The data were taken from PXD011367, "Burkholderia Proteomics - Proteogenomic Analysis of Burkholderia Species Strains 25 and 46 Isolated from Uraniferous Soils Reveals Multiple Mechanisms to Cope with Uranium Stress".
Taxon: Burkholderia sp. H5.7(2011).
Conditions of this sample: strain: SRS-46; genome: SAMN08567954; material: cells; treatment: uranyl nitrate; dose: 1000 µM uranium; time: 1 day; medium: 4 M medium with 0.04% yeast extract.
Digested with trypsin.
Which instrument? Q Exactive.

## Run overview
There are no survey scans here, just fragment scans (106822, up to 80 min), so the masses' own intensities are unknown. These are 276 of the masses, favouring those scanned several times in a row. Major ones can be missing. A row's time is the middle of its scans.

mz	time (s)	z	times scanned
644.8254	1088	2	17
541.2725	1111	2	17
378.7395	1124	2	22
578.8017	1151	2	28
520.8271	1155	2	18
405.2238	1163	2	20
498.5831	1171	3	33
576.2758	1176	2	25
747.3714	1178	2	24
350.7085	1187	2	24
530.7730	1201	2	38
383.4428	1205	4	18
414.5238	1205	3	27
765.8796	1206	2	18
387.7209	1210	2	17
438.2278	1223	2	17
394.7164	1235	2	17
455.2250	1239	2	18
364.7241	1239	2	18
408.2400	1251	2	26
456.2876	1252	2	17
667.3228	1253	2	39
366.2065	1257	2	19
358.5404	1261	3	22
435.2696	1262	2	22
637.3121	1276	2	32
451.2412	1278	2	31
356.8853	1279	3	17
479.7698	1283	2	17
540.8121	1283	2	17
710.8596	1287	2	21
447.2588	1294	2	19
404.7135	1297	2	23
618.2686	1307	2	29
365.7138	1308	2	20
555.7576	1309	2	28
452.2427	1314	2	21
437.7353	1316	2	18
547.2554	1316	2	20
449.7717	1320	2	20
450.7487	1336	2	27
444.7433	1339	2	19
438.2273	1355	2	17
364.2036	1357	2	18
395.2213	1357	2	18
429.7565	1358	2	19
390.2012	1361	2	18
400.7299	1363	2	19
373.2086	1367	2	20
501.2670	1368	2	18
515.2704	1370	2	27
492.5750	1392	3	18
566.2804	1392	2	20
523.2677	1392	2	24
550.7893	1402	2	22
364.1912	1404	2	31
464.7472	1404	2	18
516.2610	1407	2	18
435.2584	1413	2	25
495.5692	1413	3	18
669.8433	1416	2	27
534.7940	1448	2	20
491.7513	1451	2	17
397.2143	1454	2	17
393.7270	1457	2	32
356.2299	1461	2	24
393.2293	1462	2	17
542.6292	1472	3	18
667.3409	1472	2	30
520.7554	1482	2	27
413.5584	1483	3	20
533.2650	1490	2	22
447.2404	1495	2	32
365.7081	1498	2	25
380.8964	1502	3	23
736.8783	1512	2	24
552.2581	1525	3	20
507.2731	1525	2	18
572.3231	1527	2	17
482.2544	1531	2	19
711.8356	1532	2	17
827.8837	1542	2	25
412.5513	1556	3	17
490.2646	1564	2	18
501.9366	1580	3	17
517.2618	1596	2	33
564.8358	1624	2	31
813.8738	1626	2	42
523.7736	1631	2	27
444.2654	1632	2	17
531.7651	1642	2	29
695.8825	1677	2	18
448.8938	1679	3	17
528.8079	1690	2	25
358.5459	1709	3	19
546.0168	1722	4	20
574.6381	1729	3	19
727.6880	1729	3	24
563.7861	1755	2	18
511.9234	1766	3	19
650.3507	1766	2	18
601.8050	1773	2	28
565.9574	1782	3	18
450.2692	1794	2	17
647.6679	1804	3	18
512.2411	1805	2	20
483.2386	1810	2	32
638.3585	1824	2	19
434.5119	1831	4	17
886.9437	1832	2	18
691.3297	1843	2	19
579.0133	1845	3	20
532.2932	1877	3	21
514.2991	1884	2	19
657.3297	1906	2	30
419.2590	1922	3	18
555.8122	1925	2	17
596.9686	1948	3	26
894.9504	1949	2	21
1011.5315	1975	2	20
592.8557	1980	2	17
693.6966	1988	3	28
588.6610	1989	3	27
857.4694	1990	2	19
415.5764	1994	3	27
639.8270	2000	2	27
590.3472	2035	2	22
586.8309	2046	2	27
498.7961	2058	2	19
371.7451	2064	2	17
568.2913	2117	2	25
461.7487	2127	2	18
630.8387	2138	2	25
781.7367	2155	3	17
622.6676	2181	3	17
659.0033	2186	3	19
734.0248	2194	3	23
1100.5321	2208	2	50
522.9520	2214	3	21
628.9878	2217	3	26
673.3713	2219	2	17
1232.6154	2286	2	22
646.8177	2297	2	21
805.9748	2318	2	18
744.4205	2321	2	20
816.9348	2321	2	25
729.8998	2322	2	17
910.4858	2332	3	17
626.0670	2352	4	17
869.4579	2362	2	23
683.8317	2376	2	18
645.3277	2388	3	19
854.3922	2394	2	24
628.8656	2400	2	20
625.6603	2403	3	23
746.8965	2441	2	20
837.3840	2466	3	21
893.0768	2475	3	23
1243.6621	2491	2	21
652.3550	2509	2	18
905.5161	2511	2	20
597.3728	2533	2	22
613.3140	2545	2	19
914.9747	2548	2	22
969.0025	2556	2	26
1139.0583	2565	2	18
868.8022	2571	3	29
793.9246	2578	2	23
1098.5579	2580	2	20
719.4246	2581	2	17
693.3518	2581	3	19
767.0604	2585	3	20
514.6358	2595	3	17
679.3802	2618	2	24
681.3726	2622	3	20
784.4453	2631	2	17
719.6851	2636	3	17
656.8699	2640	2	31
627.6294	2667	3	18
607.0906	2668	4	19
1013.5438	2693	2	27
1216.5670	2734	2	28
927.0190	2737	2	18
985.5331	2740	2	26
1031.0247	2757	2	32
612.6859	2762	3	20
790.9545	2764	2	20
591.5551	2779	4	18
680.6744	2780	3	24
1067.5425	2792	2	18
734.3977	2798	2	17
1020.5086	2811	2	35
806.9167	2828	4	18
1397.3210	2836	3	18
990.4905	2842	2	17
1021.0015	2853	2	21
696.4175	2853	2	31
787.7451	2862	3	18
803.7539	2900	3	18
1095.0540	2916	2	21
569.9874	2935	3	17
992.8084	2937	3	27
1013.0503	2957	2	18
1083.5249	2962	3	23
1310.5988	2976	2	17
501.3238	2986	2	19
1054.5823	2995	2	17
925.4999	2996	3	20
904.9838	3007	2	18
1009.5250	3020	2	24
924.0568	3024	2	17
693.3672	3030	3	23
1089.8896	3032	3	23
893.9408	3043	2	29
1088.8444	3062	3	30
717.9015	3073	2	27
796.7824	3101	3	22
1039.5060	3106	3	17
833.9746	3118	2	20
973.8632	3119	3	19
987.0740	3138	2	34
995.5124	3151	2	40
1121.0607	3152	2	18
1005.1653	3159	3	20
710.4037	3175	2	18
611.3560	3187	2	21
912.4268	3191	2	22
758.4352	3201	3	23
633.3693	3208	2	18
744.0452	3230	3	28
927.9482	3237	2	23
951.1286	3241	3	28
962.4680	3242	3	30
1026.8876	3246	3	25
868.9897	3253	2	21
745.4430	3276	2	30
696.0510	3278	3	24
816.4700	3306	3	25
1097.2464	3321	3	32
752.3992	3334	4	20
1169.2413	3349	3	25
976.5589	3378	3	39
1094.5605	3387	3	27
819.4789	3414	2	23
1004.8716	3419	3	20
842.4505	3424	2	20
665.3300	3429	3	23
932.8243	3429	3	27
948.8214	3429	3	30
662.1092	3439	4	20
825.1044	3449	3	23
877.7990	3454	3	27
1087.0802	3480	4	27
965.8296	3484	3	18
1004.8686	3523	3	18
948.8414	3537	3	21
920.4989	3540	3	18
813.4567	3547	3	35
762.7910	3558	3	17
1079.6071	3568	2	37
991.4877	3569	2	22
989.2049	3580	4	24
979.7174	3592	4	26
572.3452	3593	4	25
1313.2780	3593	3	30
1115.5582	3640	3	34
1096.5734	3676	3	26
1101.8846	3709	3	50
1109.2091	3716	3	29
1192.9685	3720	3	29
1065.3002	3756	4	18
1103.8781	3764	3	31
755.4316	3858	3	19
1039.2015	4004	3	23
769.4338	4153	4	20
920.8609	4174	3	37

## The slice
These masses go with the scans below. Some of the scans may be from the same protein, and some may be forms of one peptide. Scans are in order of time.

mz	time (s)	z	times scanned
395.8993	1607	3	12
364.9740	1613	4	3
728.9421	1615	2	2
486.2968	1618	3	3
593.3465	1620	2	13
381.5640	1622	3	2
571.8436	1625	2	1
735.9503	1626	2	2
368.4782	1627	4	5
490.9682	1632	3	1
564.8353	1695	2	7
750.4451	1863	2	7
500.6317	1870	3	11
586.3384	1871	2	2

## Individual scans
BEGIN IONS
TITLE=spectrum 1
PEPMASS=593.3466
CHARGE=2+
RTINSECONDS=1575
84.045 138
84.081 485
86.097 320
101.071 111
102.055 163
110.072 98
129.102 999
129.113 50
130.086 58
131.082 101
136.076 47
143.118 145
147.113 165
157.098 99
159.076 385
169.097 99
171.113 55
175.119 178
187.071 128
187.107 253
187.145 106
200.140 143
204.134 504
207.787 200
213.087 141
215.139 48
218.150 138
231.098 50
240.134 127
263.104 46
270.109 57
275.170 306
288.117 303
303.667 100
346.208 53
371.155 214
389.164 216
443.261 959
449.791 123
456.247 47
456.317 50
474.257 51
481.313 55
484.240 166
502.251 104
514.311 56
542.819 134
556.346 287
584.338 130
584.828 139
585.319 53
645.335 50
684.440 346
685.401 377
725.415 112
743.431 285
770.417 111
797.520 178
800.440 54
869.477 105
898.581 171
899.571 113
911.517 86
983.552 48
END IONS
Peptide call: unidentified

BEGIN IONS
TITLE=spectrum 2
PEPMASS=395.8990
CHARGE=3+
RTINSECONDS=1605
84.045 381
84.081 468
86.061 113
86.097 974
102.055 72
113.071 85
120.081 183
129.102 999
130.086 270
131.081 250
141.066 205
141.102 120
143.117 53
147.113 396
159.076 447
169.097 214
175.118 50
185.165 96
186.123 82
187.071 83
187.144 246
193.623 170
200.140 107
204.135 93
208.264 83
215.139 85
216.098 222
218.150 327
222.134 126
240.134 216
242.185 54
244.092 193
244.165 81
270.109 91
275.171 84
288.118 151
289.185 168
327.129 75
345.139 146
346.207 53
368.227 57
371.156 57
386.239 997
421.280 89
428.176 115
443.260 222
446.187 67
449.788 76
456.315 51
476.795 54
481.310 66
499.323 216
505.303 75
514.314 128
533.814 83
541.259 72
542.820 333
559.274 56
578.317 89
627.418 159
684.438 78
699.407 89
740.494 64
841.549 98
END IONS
Peptide call: TGE(cam)TIKIPAAK
Reliability: 0.55
Alternative assignments: (cam)-TGETIKIPAAK 0.35
Protein: Bacterial DNA-binding family protein (hupB, A0A081V8L5, Burkholderia cepacia)
Peaks accounted for, assuming the first: 147.113 y1 | 218.150 y2 | 289.185 y3 | 386.239 y4 | 193.623 y4++ | 499.323 y5 | 627.418 y6 | 841.549 y8 | 421.280 y8++ | 514.314 y9++ | 542.820 y10++ | 159.076 b2 | 345.139 b3 | 446.187 b4 | 559.274 b5 | 129.102 y1-H2O | 130.086 y1-NH3 | 200.140 y2-H2O | 368.227 y4-H2O | 505.303 y9-H2O++ | 533.814 y10-H2O++ | 141.066 b2-H2O | 327.129 b3-H2O | 428.176 b4-H2O | 541.259 b5-H2O | 131.081 a2 | 141.102 int(PA-CO) | 169.097 int(PA) | 187.144 int(TI-CO) | 215.139 int(TI) | 216.098 int(GE(cam)-CO) | 240.134 int(PAA) | 242.185 int(IK) | 244.092 int(GE(cam)) | 270.109 int(E(cam)T-H2O) | 288.118 int(E(cam)T) | 456.315 int(TIKI) | 84.081 immonium K-NH3 | 86.097 immonium L/I

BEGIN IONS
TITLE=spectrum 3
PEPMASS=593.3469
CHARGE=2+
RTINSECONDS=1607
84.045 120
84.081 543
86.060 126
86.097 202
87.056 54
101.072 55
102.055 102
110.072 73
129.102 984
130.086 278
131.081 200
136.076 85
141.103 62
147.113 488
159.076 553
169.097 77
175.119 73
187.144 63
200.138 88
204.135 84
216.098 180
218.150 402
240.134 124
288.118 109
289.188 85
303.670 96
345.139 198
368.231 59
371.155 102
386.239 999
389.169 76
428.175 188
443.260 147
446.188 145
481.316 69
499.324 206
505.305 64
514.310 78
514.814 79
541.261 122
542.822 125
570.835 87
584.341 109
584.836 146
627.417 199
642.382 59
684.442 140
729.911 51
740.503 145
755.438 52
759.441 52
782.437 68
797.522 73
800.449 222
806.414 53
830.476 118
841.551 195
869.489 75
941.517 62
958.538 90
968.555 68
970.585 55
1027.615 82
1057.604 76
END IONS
Peptide call: (cam)-TGETIKIPAAK
Reliability: 0.65
Alternative assignments: TGE(cam)TIKIPAAK 0.25
Protein: Bacterial DNA-binding family protein (hupB, A0A081V8L5, Burkholderia cepacia)
Peaks accounted for, assuming the first: 147.113 y1 | 218.150 y2 | 289.188 y3 | 386.239 y4 | 499.324 y5 | 627.417 y6 | 740.503 y7 | 841.551 y8 | 970.585 y9 | 1027.615 y10 | 514.310 y10++ | 159.076 b1 | 216.098 b2 | 345.139 b3 | 446.188 b4 | 800.449 b7 | 129.102 y1-H2O | 130.086 y1-NH3 | 200.138 y2-H2O | 368.231 y4-H2O | 505.305 y10-H2O++ | 428.175 b4-H2O | 541.261 b5-H2O | 782.437 b7-H2O | 131.081 a1 | 584.341 precursor-H2O++ | 584.836 precursor-NH3++ | 141.103 int(PA-CO) | 169.097 int(PA) | 240.134 int(PAA) | 288.118 int(GET) | 84.045 immonium E-H2O | 84.081 immonium K-NH3 | 86.097 immonium L/I | 102.055 immonium E | 514.814 y10++ isotope

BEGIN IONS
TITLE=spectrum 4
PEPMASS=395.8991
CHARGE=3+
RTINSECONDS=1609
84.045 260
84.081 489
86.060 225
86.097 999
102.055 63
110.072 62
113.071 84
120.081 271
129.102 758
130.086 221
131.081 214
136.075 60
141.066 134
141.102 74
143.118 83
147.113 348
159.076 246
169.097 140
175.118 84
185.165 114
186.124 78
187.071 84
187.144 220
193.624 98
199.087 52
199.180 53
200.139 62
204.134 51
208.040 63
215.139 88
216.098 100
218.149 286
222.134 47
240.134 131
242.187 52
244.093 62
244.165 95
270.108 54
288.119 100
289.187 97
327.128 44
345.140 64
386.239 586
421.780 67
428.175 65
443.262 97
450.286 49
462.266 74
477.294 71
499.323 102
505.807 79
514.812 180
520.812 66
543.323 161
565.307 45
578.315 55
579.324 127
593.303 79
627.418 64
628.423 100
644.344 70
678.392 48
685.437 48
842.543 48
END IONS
Peptide call: (cam)-TGETIKIPAAK
Reliability: 0.40
Alternative assignments: TGE(cam)TIKIPAAK 0.30
Protein: Bacterial DNA-binding family protein (hupB, A0A081V8L5, Burkholderia cepacia), if the peptide is right
Peaks accounted for, assuming the first: 147.113 y1 | 218.149 y2 | 289.187 y3 | 386.239 y4 | 193.624 y4++ | 499.323 y5 | 627.418 y6 | 159.076 b1 | 216.098 b2 | 345.140 b3 | 129.102 y1-H2O | 130.086 y1-NH3 | 200.139 y2-H2O | 327.128 b3-H2O | 428.175 b4-H2O | 131.081 a1 | 141.102 int(PA-CO) | 169.097 int(PA) | 187.071 int(GE) | 187.144 int(TI-CO) | 215.139 int(TI) | 240.134 int(PAA) | 242.187 int(IK) | 270.108 int(GET-H2O) | 288.119 int(GET) | 84.045 immonium E-H2O | 84.081 immonium K-NH3 | 86.097 immonium L/I | 102.055 immonium E

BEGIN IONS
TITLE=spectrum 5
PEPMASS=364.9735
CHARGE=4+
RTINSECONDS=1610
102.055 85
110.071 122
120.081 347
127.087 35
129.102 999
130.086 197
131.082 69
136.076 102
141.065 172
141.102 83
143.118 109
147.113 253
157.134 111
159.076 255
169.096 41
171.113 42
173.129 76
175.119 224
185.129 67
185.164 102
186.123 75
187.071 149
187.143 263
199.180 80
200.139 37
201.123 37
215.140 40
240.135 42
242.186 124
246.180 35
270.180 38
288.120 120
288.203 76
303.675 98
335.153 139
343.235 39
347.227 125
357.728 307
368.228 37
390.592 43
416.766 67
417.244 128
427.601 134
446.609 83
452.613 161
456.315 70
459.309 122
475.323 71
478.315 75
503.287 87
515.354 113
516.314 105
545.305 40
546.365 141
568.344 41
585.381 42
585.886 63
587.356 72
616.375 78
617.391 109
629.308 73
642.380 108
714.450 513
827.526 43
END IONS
Peptide call: TGETIKIPAAKTVK
Reliability: 0.99
Protein: Bacterial DNA-binding family protein (hupB, A0A081V8L5, Burkholderia cepacia)
Peaks accounted for: 147.113 y1 | 246.180 y2 | 347.227 y3 | 475.323 y4 | 546.365 y5 | 617.391 y6 | 714.450 y7 | 357.728 y7++ | 827.526 y8 | 478.315 y9++ | 585.381 y11++ | 390.592 y11+++ | 452.613 y13+++ | 159.076 b2 | 288.120 b3 | 129.102 y1-H2O | 130.086 y1-NH3 | 141.065 b2-H2O | 131.082 a2 | 240.135 int(PAA) | 343.235 int(TIK) | 368.228 int(PAAK) | 456.315 int(TIKI) | 568.344 int(PAAKTV) | 102.055 immonium E

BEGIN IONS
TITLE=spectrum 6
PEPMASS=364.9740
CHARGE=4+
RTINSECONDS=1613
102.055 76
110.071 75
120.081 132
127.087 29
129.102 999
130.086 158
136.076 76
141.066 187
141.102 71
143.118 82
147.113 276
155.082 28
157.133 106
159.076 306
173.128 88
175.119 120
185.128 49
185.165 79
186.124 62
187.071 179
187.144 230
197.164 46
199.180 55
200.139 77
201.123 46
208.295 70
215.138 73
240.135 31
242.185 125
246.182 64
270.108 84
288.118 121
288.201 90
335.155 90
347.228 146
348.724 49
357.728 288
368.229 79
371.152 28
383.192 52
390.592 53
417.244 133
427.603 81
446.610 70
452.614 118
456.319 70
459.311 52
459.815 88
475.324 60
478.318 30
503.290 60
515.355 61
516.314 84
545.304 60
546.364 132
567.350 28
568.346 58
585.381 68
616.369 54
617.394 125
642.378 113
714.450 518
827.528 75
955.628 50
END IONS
The same precursor as scan 5 and at about the same time. Recurring here: that scan's y6, y7, y7++, y8, y9++, y11++, y11+++ and y13+++.
Peptide call: TGETIKIPAAKTVK
Reliability: 0.99
Protein: Bacterial DNA-binding family protein (hupB, A0A081V8L5, Burkholderia cepacia)
Peaks accounted for: 147.113 y1 | 246.182 y2 | 347.228 y3 | 475.324 y4 | 546.364 y5 | 617.394 y6 | 714.450 y7 | 357.728 y7++ | 827.528 y8 | 955.628 y9 | 478.318 y9++ | 585.381 y11++ | 390.592 y11+++ | 452.614 y13+++ | 159.076 b2 | 288.118 b3 | 129.102 y1-H2O | 130.086 y1-NH3 | 348.724 y7-H2O++ | 141.066 b2-H2O | 270.108 b3-H2O | 371.152 b4-H2O | 173.128 int(TV-CO) | 187.071 int(GE) | 187.144 int(TI-CO) | 200.139 int(AK) | 201.123 int(TV) | 215.138 int(TI) | 240.135 int(PAA) | 242.185 int(IK) | 368.229 int(PAAK) | 456.319 int(TIKI) | 568.346 int(PAAKTV) | 102.055 immonium E

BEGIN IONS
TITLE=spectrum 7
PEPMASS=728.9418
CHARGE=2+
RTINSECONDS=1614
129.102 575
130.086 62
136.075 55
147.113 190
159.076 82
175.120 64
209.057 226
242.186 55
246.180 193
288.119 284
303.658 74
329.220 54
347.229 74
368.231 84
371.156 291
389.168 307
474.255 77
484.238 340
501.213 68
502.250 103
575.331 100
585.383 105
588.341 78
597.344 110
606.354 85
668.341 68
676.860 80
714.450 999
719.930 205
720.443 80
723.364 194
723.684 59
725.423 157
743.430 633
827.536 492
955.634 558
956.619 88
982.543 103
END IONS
Same neutral mass as scan 6, at another charge and at about the same time. Recurring here: scan 6's b3, y1, y2, y3, y7, y8, y9 and y11++.
Peptide call: TGETIKIPAAKTVK
Reliability: 0.99
Protein: Bacterial DNA-binding family protein (hupB, A0A081V8L5, Burkholderia cepacia)
Peaks accounted for: 147.113 y1 | 246.180 y2 | 347.229 y3 | 714.450 y7 | 827.536 y8 | 955.634 y9 | 585.383 y11++ | 159.076 b2 | 288.119 b3 | 389.168 b4 | 502.250 b5 | 743.430 b7 | 606.354 b12++ | 129.102 y1-H2O | 130.086 y1-NH3 | 329.220 y3-H2O | 371.156 b4-H2O | 484.238 b5-H2O | 725.423 b7-H2O | 597.344 b12-H2O++ | 474.255 a5 | 719.930 precursor-H2O++ | 242.186 int(IK) | 368.231 int(PAAK)

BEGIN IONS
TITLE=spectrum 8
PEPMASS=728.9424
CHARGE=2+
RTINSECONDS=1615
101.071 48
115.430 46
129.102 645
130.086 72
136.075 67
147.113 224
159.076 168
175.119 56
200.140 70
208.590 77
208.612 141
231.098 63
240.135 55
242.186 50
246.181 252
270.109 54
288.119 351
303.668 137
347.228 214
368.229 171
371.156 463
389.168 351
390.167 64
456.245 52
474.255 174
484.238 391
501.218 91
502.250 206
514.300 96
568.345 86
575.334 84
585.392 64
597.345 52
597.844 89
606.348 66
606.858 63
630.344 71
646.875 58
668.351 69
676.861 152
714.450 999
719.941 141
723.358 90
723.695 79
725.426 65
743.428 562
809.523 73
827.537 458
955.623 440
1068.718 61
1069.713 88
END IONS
The same precursor as scan 7 and at about the same time. The peaks in common include scan 7's b12++, y1, y2, y3, y7, y8, y9 and y11++.
Peptide call: TGETIKIPAAKTVK
Reliability: 0.99
Protein: Bacterial DNA-binding family protein (hupB, A0A081V8L5, Burkholderia cepacia)
Peaks accounted for: 147.113 y1 | 246.181 y2 | 347.228 y3 | 714.450 y7 | 827.537 y8 | 955.623 y9 | 1068.718 y10 | 585.392 y11++ | 159.076 b2 | 288.119 b3 | 389.168 b4 | 502.250 b5 | 630.344 b6 | 743.428 b7 | 606.348 b12++ | 129.102 y1-H2O | 130.086 y1-NH3 | 809.523 y8-H2O | 270.109 b3-H2O | 371.156 b4-H2O | 484.238 b5-H2O | 725.426 b7-H2O | 597.345 b12-H2O++ | 597.844 b12-NH3++ | 646.875 b13-H2O++ | 474.255 a5 | 719.941 precursor-H2O++ | 200.140 int(AK) | 231.098 int(ET) | 240.135 int(PAA) | 242.186 int(IK) | 368.229 int(PAAK) | 568.345 int(PAAKTV)

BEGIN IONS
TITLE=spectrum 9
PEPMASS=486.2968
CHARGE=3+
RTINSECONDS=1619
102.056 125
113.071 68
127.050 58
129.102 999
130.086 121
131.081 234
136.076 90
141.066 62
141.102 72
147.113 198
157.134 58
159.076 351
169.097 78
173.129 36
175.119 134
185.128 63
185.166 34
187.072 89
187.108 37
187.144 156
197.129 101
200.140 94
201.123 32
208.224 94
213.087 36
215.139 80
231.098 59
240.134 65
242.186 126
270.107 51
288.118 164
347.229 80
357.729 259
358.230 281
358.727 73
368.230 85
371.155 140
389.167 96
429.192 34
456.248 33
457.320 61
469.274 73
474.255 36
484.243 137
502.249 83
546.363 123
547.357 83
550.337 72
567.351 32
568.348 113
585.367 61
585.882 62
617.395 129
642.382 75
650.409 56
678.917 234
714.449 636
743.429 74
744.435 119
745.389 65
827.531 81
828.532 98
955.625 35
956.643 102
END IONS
The same neutral mass as scan 7, at another charge and at about the same time. Shared peaks include that scan's b4, b5, b7, y1, y3, y7, y8 and y9.
Peptide call: TGETIKIPAAKTVK
Reliability: 0.99
Protein: Bacterial DNA-binding family protein (hupB, A0A081V8L5, Burkholderia cepacia)
Peaks accounted for: 147.113 y1 | 347.229 y3 | 546.363 y5 | 617.395 y6 | 714.449 y7 | 357.729 y7++ | 827.531 y8 | 955.625 y9 | 159.076 b2 | 288.118 b3 | 389.167 b4 | 502.249 b5 | 743.429 b7 | 129.102 y1-H2O | 130.086 y1-NH3 | 141.066 b2-H2O | 270.107 b3-H2O | 371.155 b4-H2O | 484.243 b5-H2O | 131.081 a2 | 474.255 a5 | 141.102 int(PA-CO) | 169.097 int(PA) | 173.129 int(TV-CO) | 187.072 int(GE) | 187.144 int(TI-CO) | 197.129 int(TI-H2O) | 200.140 int(AK) | 201.123 int(TV) | 213.087 int(ET-H2O) | 215.139 int(TI) | 231.098 int(ET) | 240.134 int(PAA) | 242.186 int(IK) | 368.230 int(PAAK) | 469.274 int(PAAKT) | 568.348 int(PAAKTV) | 102.056 immonium E

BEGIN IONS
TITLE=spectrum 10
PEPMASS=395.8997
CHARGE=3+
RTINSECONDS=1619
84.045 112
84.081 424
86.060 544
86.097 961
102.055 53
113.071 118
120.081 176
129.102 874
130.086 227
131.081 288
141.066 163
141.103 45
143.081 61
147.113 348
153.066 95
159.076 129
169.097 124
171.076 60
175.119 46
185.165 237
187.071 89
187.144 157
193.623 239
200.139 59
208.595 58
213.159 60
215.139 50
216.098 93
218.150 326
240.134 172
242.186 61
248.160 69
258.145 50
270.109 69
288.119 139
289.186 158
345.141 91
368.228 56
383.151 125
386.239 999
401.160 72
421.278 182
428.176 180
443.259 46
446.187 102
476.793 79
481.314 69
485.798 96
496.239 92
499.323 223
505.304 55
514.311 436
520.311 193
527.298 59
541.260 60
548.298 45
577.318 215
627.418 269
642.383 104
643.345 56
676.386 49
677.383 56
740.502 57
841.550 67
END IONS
Peptide call: (cam)-TGETIKIPAAK
Reliability: 0.85
Protein: Bacterial DNA-binding family protein (hupB, A0A081V8L5, Burkholderia cepacia)
Peaks accounted for: 147.113 y1 | 218.150 y2 | 289.186 y3 | 386.239 y4 | 193.623 y4++ | 499.323 y5 | 627.418 y6 | 740.502 y7 | 841.550 y8 | 421.278 y8++ | 485.798 y9++ | 514.311 y10++ | 159.076 b1 | 216.098 b2 | 345.141 b3 | 446.187 b4 | 129.102 y1-H2O | 130.086 y1-NH3 | 200.139 y2-H2O | 368.228 y4-H2O | 476.793 y9-H2O++ | 505.304 y10-H2O++ | 428.176 b4-H2O | 541.260 b5-H2O | 131.081 a1 | 141.103 int(PA-CO) | 143.081 int(AA) | 169.097 int(PA) | 187.071 int(GE) | 187.144 int(TI-CO) | 215.139 int(TI) | 240.134 int(PAA) | 242.186 int(IK) | 270.109 int(GET-H2O) | 288.119 int(GET) | 84.045 immonium E-H2O | 84.081 immonium K-NH3 | 86.097 immonium L/I | 102.055 immonium E

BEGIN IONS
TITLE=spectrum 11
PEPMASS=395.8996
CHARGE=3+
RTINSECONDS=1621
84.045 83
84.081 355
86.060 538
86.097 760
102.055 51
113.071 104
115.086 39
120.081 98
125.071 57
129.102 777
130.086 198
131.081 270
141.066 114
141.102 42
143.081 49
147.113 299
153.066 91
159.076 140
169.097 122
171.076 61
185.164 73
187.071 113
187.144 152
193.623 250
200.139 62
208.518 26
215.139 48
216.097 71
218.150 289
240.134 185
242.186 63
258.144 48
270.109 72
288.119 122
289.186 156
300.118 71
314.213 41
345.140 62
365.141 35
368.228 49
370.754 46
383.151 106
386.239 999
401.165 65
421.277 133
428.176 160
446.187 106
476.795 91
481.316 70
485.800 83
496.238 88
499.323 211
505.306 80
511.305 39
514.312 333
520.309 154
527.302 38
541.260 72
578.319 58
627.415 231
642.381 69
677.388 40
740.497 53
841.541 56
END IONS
Same precursor as scan 10 and at about the same time. Recurring here: that scan's y4++, y5, y6, y7, y8, y8++, y9++ and y10++.
Peptide call: (cam)-TGETIKIPAAK
Reliability: 0.85
Protein: Bacterial DNA-binding family protein (hupB, A0A081V8L5, Burkholderia cepacia)
Peaks accounted for: 147.113 y1 | 218.150 y2 | 289.186 y3 | 386.239 y4 | 193.623 y4++ | 499.323 y5 | 627.415 y6 | 314.213 y6++ | 740.497 y7 | 370.754 y7++ | 841.541 y8 | 421.277 y8++ | 485.800 y9++ | 514.312 y10++ | 159.076 b1 | 216.097 b2 | 345.140 b3 | 446.187 b4 | 129.102 y1-H2O | 130.086 y1-NH3 | 200.139 y2-H2O | 368.228 y4-H2O | 476.795 y9-H2O++ | 505.306 y10-H2O++ | 428.176 b4-H2O | 541.260 b5-H2O | 131.081 a1 | 115.086 int(AA-CO) | 141.102 int(PA-CO) | 143.081 int(AA) | 169.097 int(PA) | 187.071 int(GE) | 187.144 int(TI-CO) | 215.139 int(TI) | 240.134 int(PAA) | 242.186 int(IK) | 270.109 int(GET-H2O) | 288.119 int(GET) | 84.045 immonium E-H2O | 84.081 immonium K-NH3 | 86.097 immonium L/I | 102.055 immonium E

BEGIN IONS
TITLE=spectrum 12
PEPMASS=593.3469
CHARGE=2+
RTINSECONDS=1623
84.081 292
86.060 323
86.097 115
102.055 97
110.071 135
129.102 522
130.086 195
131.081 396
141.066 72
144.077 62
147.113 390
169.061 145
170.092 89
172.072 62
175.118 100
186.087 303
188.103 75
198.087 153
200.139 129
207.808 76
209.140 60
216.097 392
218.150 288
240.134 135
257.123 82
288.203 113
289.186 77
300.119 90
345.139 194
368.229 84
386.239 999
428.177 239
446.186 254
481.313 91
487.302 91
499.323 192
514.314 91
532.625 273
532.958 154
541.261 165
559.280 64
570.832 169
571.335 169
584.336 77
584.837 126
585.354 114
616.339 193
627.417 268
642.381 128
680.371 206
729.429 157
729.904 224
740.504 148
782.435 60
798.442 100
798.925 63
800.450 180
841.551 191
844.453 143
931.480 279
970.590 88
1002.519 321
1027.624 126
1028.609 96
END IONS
Same neutral mass as scan 10, in a different charge state and at about the same time. Recurring here: scan 10's y2, y3, y4, y5, y6, y7, y8 and y10++.
Peptide call: (cam)-TGETIKIPAAK
Reliability: 0.90
Protein: Bacterial DNA-binding family protein (hupB, A0A081V8L5, Burkholderia cepacia)
Peaks accounted for: 147.113 y1 | 218.150 y2 | 289.186 y3 | 386.239 y4 | 499.323 y5 | 627.417 y6 | 740.504 y7 | 841.551 y8 | 970.590 y9 | 514.314 y10++ | 216.097 b2 | 345.139 b3 | 446.186 b4 | 800.450 b7 | 129.102 y1-H2O | 130.086 y1-NH3 | 200.139 y2-H2O | 368.229 y4-H2O | 198.087 b2-H2O | 428.177 b4-H2O | 541.261 b5-H2O | 782.435 b7-H2O | 131.081 a1 | 188.103 a2 | 584.336 precursor-H2O++ | 584.837 precursor-NH3++ | 240.134 int(PAA) | 84.081 immonium K-NH3 | 86.097 immonium L/I | 102.055 immonium E

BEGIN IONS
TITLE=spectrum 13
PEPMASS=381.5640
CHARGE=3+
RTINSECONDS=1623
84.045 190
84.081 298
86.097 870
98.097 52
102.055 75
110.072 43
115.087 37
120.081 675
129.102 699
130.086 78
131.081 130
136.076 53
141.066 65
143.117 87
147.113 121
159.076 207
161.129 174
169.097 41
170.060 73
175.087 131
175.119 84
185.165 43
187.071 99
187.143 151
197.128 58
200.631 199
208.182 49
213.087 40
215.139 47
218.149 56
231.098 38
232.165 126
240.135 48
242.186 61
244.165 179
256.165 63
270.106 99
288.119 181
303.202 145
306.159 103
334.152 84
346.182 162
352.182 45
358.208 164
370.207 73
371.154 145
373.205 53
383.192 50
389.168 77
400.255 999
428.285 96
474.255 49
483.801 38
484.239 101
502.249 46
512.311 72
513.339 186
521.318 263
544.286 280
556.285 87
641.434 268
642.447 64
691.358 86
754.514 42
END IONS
Peptide call: not identified

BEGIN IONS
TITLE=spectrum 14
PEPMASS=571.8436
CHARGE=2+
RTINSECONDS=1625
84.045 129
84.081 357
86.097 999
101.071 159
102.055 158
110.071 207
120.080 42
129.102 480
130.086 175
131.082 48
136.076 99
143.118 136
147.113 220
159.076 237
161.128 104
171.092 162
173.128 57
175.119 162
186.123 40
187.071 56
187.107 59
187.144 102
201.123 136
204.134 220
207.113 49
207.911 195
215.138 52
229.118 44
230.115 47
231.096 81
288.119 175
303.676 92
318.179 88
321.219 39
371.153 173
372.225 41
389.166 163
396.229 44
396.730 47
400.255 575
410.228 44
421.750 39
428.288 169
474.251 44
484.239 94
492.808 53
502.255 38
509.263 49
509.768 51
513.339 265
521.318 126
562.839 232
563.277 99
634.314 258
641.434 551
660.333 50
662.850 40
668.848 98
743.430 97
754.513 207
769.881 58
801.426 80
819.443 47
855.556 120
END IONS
Peptide call: unidentified

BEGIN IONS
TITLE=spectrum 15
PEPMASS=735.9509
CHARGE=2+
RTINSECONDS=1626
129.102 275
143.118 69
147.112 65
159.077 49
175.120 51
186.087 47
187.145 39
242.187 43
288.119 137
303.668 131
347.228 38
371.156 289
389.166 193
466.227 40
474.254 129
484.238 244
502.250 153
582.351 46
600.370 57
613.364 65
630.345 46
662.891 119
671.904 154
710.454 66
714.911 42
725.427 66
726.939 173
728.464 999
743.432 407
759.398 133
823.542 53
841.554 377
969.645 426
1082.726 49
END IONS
Relative to scan 8, the neutral mass is about 14.02 Da heavier. The peaks in common include scan 8's b2, b3, b4, b5, b6, b7, y1 and y3. Shifted by that mass, divided by the ion's charge: that scan's b12++ to 613.364, y7 to 728.464, y8 to 841.554, y9 to 969.645, y10 to 1082.726.
Peptide call: TGETIKIPAAK(me)TVK
Reliability: 0.85
Protein: Bacterial DNA-binding family protein (hupB, A0A081V8L5, Burkholderia cepacia)
Peaks accounted for: 147.112 y1 | 347.228 y3 | 728.464 y7 | 841.554 y8 | 969.645 y9 | 1082.726 y10 | 159.077 b2 | 288.119 b3 | 389.166 b4 | 502.250 b5 | 630.345 b6 | 743.432 b7 | 613.364 b12++ | 662.891 b13++ | 129.102 y1-H2O | 710.454 y7-H2O | 823.542 y8-H2O | 371.156 b4-H2O | 484.238 b5-H2O | 725.427 b7-H2O | 474.254 a5 | 726.939 precursor-H2O++ | 242.187 int(IK)

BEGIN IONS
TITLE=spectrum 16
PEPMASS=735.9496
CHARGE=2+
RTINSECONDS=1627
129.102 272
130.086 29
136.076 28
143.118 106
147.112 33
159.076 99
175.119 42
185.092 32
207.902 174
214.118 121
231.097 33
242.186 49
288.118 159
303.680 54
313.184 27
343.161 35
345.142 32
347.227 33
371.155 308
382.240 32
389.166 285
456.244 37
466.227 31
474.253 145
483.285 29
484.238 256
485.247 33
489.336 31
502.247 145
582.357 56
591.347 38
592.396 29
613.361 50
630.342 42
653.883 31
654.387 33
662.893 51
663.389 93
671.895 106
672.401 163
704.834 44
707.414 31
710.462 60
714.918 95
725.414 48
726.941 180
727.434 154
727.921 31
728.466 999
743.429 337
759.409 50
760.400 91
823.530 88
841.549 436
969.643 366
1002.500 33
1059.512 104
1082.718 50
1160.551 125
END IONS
Same precursor as scan 15 and at about the same time. Recurring here: that scan's b12++, b13++, y1, y3, y7, y8, y9 and y10.
Peptide call: TGETIKIPAAK(me)TVK
Reliability: 0.90
Protein: Bacterial DNA-binding family protein (hupB, A0A081V8L5, Burkholderia cepacia)
Peaks accounted for: 147.112 y1 | 347.227 y3 | 489.336 y4 | 728.466 y7 | 841.549 y8 | 969.643 y9 | 1082.718 y10 | 592.396 y11++ | 159.076 b2 | 288.118 b3 | 389.166 b4 | 502.247 b5 | 630.342 b6 | 743.429 b7 | 613.361 b12++ | 662.893 b13++ | 129.102 y1-H2O | 130.086 y1-NH3 | 710.462 y7-H2O | 823.530 y8-H2O | 371.155 b4-H2O | 484.238 b5-H2O | 725.414 b7-H2O | 653.883 b13-H2O++ | 654.387 b13-NH3++ | 474.253 a5 | 726.941 precursor-H2O++ | 727.434 precursor-NH3++ | 231.097 int(ET) | 242.186 int(IK) | 582.357 int(PAAK(me)TV)

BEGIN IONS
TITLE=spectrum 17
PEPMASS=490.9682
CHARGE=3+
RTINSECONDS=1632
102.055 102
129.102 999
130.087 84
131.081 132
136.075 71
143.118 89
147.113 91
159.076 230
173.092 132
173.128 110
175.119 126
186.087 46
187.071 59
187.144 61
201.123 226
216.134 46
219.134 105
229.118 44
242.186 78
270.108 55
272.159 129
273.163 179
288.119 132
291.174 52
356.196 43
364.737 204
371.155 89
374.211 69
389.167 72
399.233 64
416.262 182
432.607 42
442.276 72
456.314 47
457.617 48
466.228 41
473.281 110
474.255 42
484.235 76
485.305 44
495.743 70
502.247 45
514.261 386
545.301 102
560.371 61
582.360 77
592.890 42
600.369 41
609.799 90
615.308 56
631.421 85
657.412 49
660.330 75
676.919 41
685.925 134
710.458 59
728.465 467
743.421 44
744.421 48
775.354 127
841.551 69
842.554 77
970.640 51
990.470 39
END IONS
Same neutral mass as scan 16, at another charge and at about the same time. Shared peaks include that scan's b2, b3, b4, b5, b7, y1, y7 and y8.
Peptide call: TGETIKIPAAK(me)TVK
Reliability: 0.85
Protein: Bacterial DNA-binding family protein (hupB, A0A081V8L5, Burkholderia cepacia)
Peaks accounted for: 147.113 y1 | 560.371 y5 | 631.421 y6 | 728.465 y7 | 364.737 y7++ | 841.551 y8 | 159.076 b2 | 288.119 b3 | 389.167 b4 | 502.247 b5 | 743.421 b7 | 129.102 y1-H2O | 130.087 y1-NH3 | 710.458 y7-H2O | 676.919 y13-NH3++ | 270.108 b3-H2O | 371.155 b4-H2O | 484.235 b5-H2O | 131.081 a2 | 474.255 a5 | 456.314 int(TIKI) | 582.360 int(PAAK(me)TV) | 102.055 immonium E

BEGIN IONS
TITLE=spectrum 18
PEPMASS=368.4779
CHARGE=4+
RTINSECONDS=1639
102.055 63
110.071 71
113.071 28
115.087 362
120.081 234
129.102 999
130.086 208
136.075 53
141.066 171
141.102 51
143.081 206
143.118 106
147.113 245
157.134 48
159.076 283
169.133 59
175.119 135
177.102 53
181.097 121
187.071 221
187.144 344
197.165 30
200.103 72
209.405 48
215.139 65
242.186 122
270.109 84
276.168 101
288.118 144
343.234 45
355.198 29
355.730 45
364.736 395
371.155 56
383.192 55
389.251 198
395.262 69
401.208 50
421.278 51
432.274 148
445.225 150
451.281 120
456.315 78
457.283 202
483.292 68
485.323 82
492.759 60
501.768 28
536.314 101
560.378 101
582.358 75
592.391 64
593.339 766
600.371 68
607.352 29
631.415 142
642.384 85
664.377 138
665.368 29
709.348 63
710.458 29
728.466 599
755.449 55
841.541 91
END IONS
Same neutral mass as scan 17, at another charge and at about the same time. Shared peaks include scan 17's b2, b3, y1, y5, y6, y7, y7++ and y8.
Peptide call: TGETIKIPAAK(me)TVK
Reliability: 0.65
Protein: Bacterial DNA-binding family protein (hupB, A0A081V8L5, Burkholderia cepacia), if the peptide is right
Peaks accounted for: 147.113 y1 | 560.378 y5 | 631.415 y6 | 728.466 y7 | 364.736 y7++ | 841.541 y8 | 421.278 y8++ | 485.323 y9++ | 592.391 y11++ | 395.262 y11+++ | 457.283 y13+++ | 159.076 b2 | 288.118 b3 | 129.102 y1-H2O | 130.086 y1-NH3 | 710.458 y7-H2O | 355.730 y7-H2O++ | 141.066 b2-H2O | 270.109 b3-H2O | 371.155 b4-H2O | 343.234 int(TIK) | 456.315 int(TIKI) | 483.292 int(PAAK(me)T) | 582.358 int(PAAK(me)TV) | 102.055 immonium E

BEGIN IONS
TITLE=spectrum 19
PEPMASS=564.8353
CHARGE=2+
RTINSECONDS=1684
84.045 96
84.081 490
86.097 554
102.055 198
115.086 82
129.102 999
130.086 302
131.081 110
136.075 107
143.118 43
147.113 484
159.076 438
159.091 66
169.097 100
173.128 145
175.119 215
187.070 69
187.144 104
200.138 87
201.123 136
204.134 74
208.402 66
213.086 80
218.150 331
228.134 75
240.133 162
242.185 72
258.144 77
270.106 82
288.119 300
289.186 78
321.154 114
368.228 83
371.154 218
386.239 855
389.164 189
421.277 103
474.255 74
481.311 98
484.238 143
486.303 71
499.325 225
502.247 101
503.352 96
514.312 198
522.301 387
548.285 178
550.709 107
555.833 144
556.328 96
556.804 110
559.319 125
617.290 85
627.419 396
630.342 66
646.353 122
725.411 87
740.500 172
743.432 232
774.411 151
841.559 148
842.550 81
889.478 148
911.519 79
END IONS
Compared with scan 11, the neutral mass is about 57.02 Da lighter. The peaks in common include that scan's y3, y4, y5, y6, y7, y8, y8++ and y10++. Moved by the same mass: scan 11's b2 to 159.076, b3 to 288.119, b4 to 389.164.
Peptide call: TGETIKIPAAK
Reliability: 0.99
Protein: Bacterial DNA-binding family protein (hupB, A0A081V8L5, Burkholderia cepacia)
Peaks accounted for: 147.113 y1 | 218.150 y2 | 289.186 y3 | 386.239 y4 | 499.325 y5 | 627.419 y6 | 740.500 y7 | 841.559 y8 | 421.277 y8++ | 514.312 y10++ | 159.076 b2 | 288.119 b3 | 389.164 b4 | 502.247 b5 | 630.342 b6 | 743.432 b7 | 911.519 b9 | 129.102 y1-H2O | 130.086 y1-NH3 | 200.138 y2-H2O | 201.123 y2-NH3 | 368.228 y4-H2O | 270.106 b3-H2O | 371.154 b4-H2O | 484.238 b5-H2O | 725.411 b7-H2O | 131.081 a2 | 474.255 a5 | 555.833 precursor-H2O++ | 556.328 precursor-NH3++ | 169.097 int(PA) | 187.070 int(GE) | 240.133 int(PAA) | 242.185 int(IK) | 84.045 immonium E-H2O | 84.081 immonium K-NH3 | 86.097 immonium L/I | 102.055 immonium E

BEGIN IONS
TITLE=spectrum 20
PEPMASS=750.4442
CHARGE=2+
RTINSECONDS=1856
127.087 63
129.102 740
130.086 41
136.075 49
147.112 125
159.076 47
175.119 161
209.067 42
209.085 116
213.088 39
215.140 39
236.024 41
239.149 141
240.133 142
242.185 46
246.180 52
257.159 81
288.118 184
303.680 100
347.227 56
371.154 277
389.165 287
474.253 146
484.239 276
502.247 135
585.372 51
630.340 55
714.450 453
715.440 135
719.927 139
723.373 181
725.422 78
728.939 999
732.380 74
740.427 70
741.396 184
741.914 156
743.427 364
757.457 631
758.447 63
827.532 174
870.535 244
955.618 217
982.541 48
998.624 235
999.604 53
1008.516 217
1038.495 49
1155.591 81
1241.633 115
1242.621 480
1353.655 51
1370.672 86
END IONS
Compared with scan 8, the neutral mass is about 43.00 Da heavier. Shared peaks include scan 8's b3, b4, b5, b6, b7, y1, y2 and y3. Shifted by that mass: scan 8's y7 to 757.457, y8 to 870.535, y9 to 998.624.
Peptide call: TGETIKIPAAK(carb)TVK
Reliability: 0.90
Protein: Bacterial DNA-binding family protein (hupB, A0A081V8L5, Burkholderia cepacia)
Peaks accounted for: 147.112 y1 | 246.180 y2 | 347.227 y3 | 757.457 y7 | 870.535 y8 | 998.624 y9 | 159.076 b2 | 288.118 b3 | 389.165 b4 | 502.247 b5 | 630.340 b6 | 743.427 b7 | 129.102 y1-H2O | 130.086 y1-NH3 | 740.427 y7-NH3 | 371.154 b4-H2O | 484.239 b5-H2O | 725.422 b7-H2O | 474.253 a5 | 240.133 int(PAA)

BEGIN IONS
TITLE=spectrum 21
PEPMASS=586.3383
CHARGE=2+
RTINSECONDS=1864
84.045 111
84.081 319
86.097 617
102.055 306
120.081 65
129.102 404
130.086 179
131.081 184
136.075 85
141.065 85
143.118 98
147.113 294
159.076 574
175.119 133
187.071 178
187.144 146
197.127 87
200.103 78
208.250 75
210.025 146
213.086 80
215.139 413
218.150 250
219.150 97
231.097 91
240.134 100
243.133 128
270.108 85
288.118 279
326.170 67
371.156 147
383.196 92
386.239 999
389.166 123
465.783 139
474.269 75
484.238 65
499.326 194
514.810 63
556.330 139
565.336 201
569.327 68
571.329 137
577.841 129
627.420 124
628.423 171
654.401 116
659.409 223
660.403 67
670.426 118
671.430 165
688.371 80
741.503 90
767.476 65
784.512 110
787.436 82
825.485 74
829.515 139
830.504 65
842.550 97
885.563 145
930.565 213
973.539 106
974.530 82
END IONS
Against scan 11, this peptide measures about 14.01 Da lighter. Recurring here: scan 11's y1, y2, y4 and y5.
Peptide call: TGETIK(carb)IPAAK
Reliability: 0.90
Protein: Bacterial DNA-binding family protein (hupB, A0A081V8L5, Burkholderia cepacia)
Peaks accounted for: 147.113 y1 | 218.150 y2 | 386.239 y4 | 499.326 y5 | 670.426 y6 | 159.076 b2 | 288.118 b3 | 389.166 b4 | 129.102 y1-H2O | 130.086 y1-NH3 | 141.065 b2-H2O | 270.108 b3-H2O | 371.156 b4-H2O | 484.238 b5-H2O | 131.081 a2 | 240.134 int(PAA) | 84.045 immonium E-H2O | 84.081 immonium K-NH3 | 86.097 immonium L/I | 102.055 immonium E

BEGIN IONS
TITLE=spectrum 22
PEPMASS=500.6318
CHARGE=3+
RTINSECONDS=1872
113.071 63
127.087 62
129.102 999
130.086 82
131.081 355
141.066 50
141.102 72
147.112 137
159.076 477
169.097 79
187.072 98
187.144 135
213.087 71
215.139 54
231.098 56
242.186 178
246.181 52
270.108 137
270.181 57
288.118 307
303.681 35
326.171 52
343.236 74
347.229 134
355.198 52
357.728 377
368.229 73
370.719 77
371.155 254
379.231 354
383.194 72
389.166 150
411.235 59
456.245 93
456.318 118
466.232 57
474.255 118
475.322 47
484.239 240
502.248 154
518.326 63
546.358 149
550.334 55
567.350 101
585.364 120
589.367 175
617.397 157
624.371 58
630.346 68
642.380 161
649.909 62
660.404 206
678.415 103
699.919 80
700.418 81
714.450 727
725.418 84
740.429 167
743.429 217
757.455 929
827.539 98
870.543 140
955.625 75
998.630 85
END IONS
Same neutral mass as scan 20, in a different charge state and at about the same time. Shared peaks include scan 20's b6, b7, y1, y2, y3, y7, y8 and y9.
Peptide call: TGETIKIPAAK(carb)TVK
Reliability: 0.85
Protein: Bacterial DNA-binding family protein (hupB, A0A081V8L5, Burkholderia cepacia)
Peaks accounted for: 147.112 y1 | 246.181 y2 | 347.229 y3 | 518.326 y4 | 589.367 y5 | 660.404 y6 | 757.455 y7 | 379.231 y7++ | 870.543 y8 | 998.630 y9 | 699.919 y13++ | 159.076 b2 | 288.118 b3 | 389.166 b4 | 502.248 b5 | 630.346 b6 | 743.429 b7 | 129.102 y1-H2O | 130.086 y1-NH3 | 740.429 y7-NH3 | 370.719 y7-NH3++ | 141.066 b2-H2O | 270.108 b3-H2O | 371.155 b4-H2O | 484.239 b5-H2O | 725.418 b7-H2O | 131.081 a2 | 474.255 a5 | 141.102 int(PA-CO) | 169.097 int(PA) | 187.072 int(GE) | 187.144 int(TI-CO) | 213.087 int(ET-H2O) | 215.139 int(TI) | 231.098 int(ET) | 242.186 int(IK) | 343.236 int(TIK) | 411.235 int(PAAK(carb)) | 456.318 int(TIKI) | 700.418 y13++ isotope

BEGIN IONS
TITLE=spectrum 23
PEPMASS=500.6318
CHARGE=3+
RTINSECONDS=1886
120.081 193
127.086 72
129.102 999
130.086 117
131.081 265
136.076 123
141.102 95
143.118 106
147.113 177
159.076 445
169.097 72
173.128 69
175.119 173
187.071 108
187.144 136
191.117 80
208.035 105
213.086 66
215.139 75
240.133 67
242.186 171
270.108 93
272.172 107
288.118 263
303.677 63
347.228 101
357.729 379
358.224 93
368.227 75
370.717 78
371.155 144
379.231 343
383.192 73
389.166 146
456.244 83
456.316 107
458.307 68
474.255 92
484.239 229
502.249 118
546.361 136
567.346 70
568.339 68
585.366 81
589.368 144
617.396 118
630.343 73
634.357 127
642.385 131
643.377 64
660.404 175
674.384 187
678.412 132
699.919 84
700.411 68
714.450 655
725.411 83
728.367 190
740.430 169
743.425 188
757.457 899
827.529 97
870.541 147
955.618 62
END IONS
Same precursor as scan 22 and at about the same time. Shared peaks include that scan's y1, y3, y5, y6, y7, y7++, y8 and y13++.
Peptide call: TGETIKIPAAK(carb)TVK
Reliability: 0.85
Protein: Bacterial DNA-binding family protein (hupB, A0A081V8L5, Burkholderia cepacia)
Peaks accounted for: 147.113 y1 | 347.228 y3 | 589.368 y5 | 660.404 y6 | 757.457 y7 | 379.231 y7++ | 870.541 y8 | 699.919 y13++ | 159.076 b2 | 288.118 b3 | 389.166 b4 | 502.249 b5 | 630.343 b6 | 743.425 b7 | 129.102 y1-H2O | 130.086 y1-NH3 | 642.385 y6-H2O | 643.377 y6-NH3 | 740.430 y7-NH3 | 370.717 y7-NH3++ | 270.108 b3-H2O | 371.155 b4-H2O | 484.239 b5-H2O | 725.411 b7-H2O | 131.081 a2 | 474.255 a5 | 141.102 int(PA-CO) | 169.097 int(PA) | 187.071 int(GE) | 187.144 int(TI-CO) | 215.139 int(TI) | 240.133 int(PAA) | 242.186 int(IK) | 456.316 int(TIKI)

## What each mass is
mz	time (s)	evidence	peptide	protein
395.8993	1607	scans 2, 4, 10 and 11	(cam)-TGETIKIPAAK	hupB
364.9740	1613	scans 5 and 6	TGETIKIPAAKTVK	hupB
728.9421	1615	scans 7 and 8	TGETIKIPAAKTVK	hupB
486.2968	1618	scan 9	TGETIKIPAAKTVK	hupB
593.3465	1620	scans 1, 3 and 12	(cam)-TGETIKIPAAK	hupB
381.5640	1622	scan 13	unassigned	-
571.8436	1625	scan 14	unassigned	-
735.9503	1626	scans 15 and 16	TGETIKIPAAK(me)TVK	hupB
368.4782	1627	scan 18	TGETIKIPAAK(me)TVK (uncertain)	hupB, if the peptide is right
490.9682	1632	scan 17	TGETIKIPAAK(me)TVK	hupB
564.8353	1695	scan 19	TGETIKIPAAK	hupB
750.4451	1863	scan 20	TGETIKIPAAK(carb)TVK	hupB
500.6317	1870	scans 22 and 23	TGETIKIPAAK(carb)TVK	hupB
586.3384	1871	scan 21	TGETIK(carb)IPAAK	hupB

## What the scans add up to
- Scans 2, 3, 5, 6, 7, 8, 9, 10, 11, 12, 15, 16, 17, 19, 20, 21, 22 and 23: 2 peptides of Bacterial DNA-binding family protein (hupB, A0A081V8L5, Burkholderia cepacia). These scans cover residues 65-78 of its 92 residues. Scans 4 and 18 may belong here too.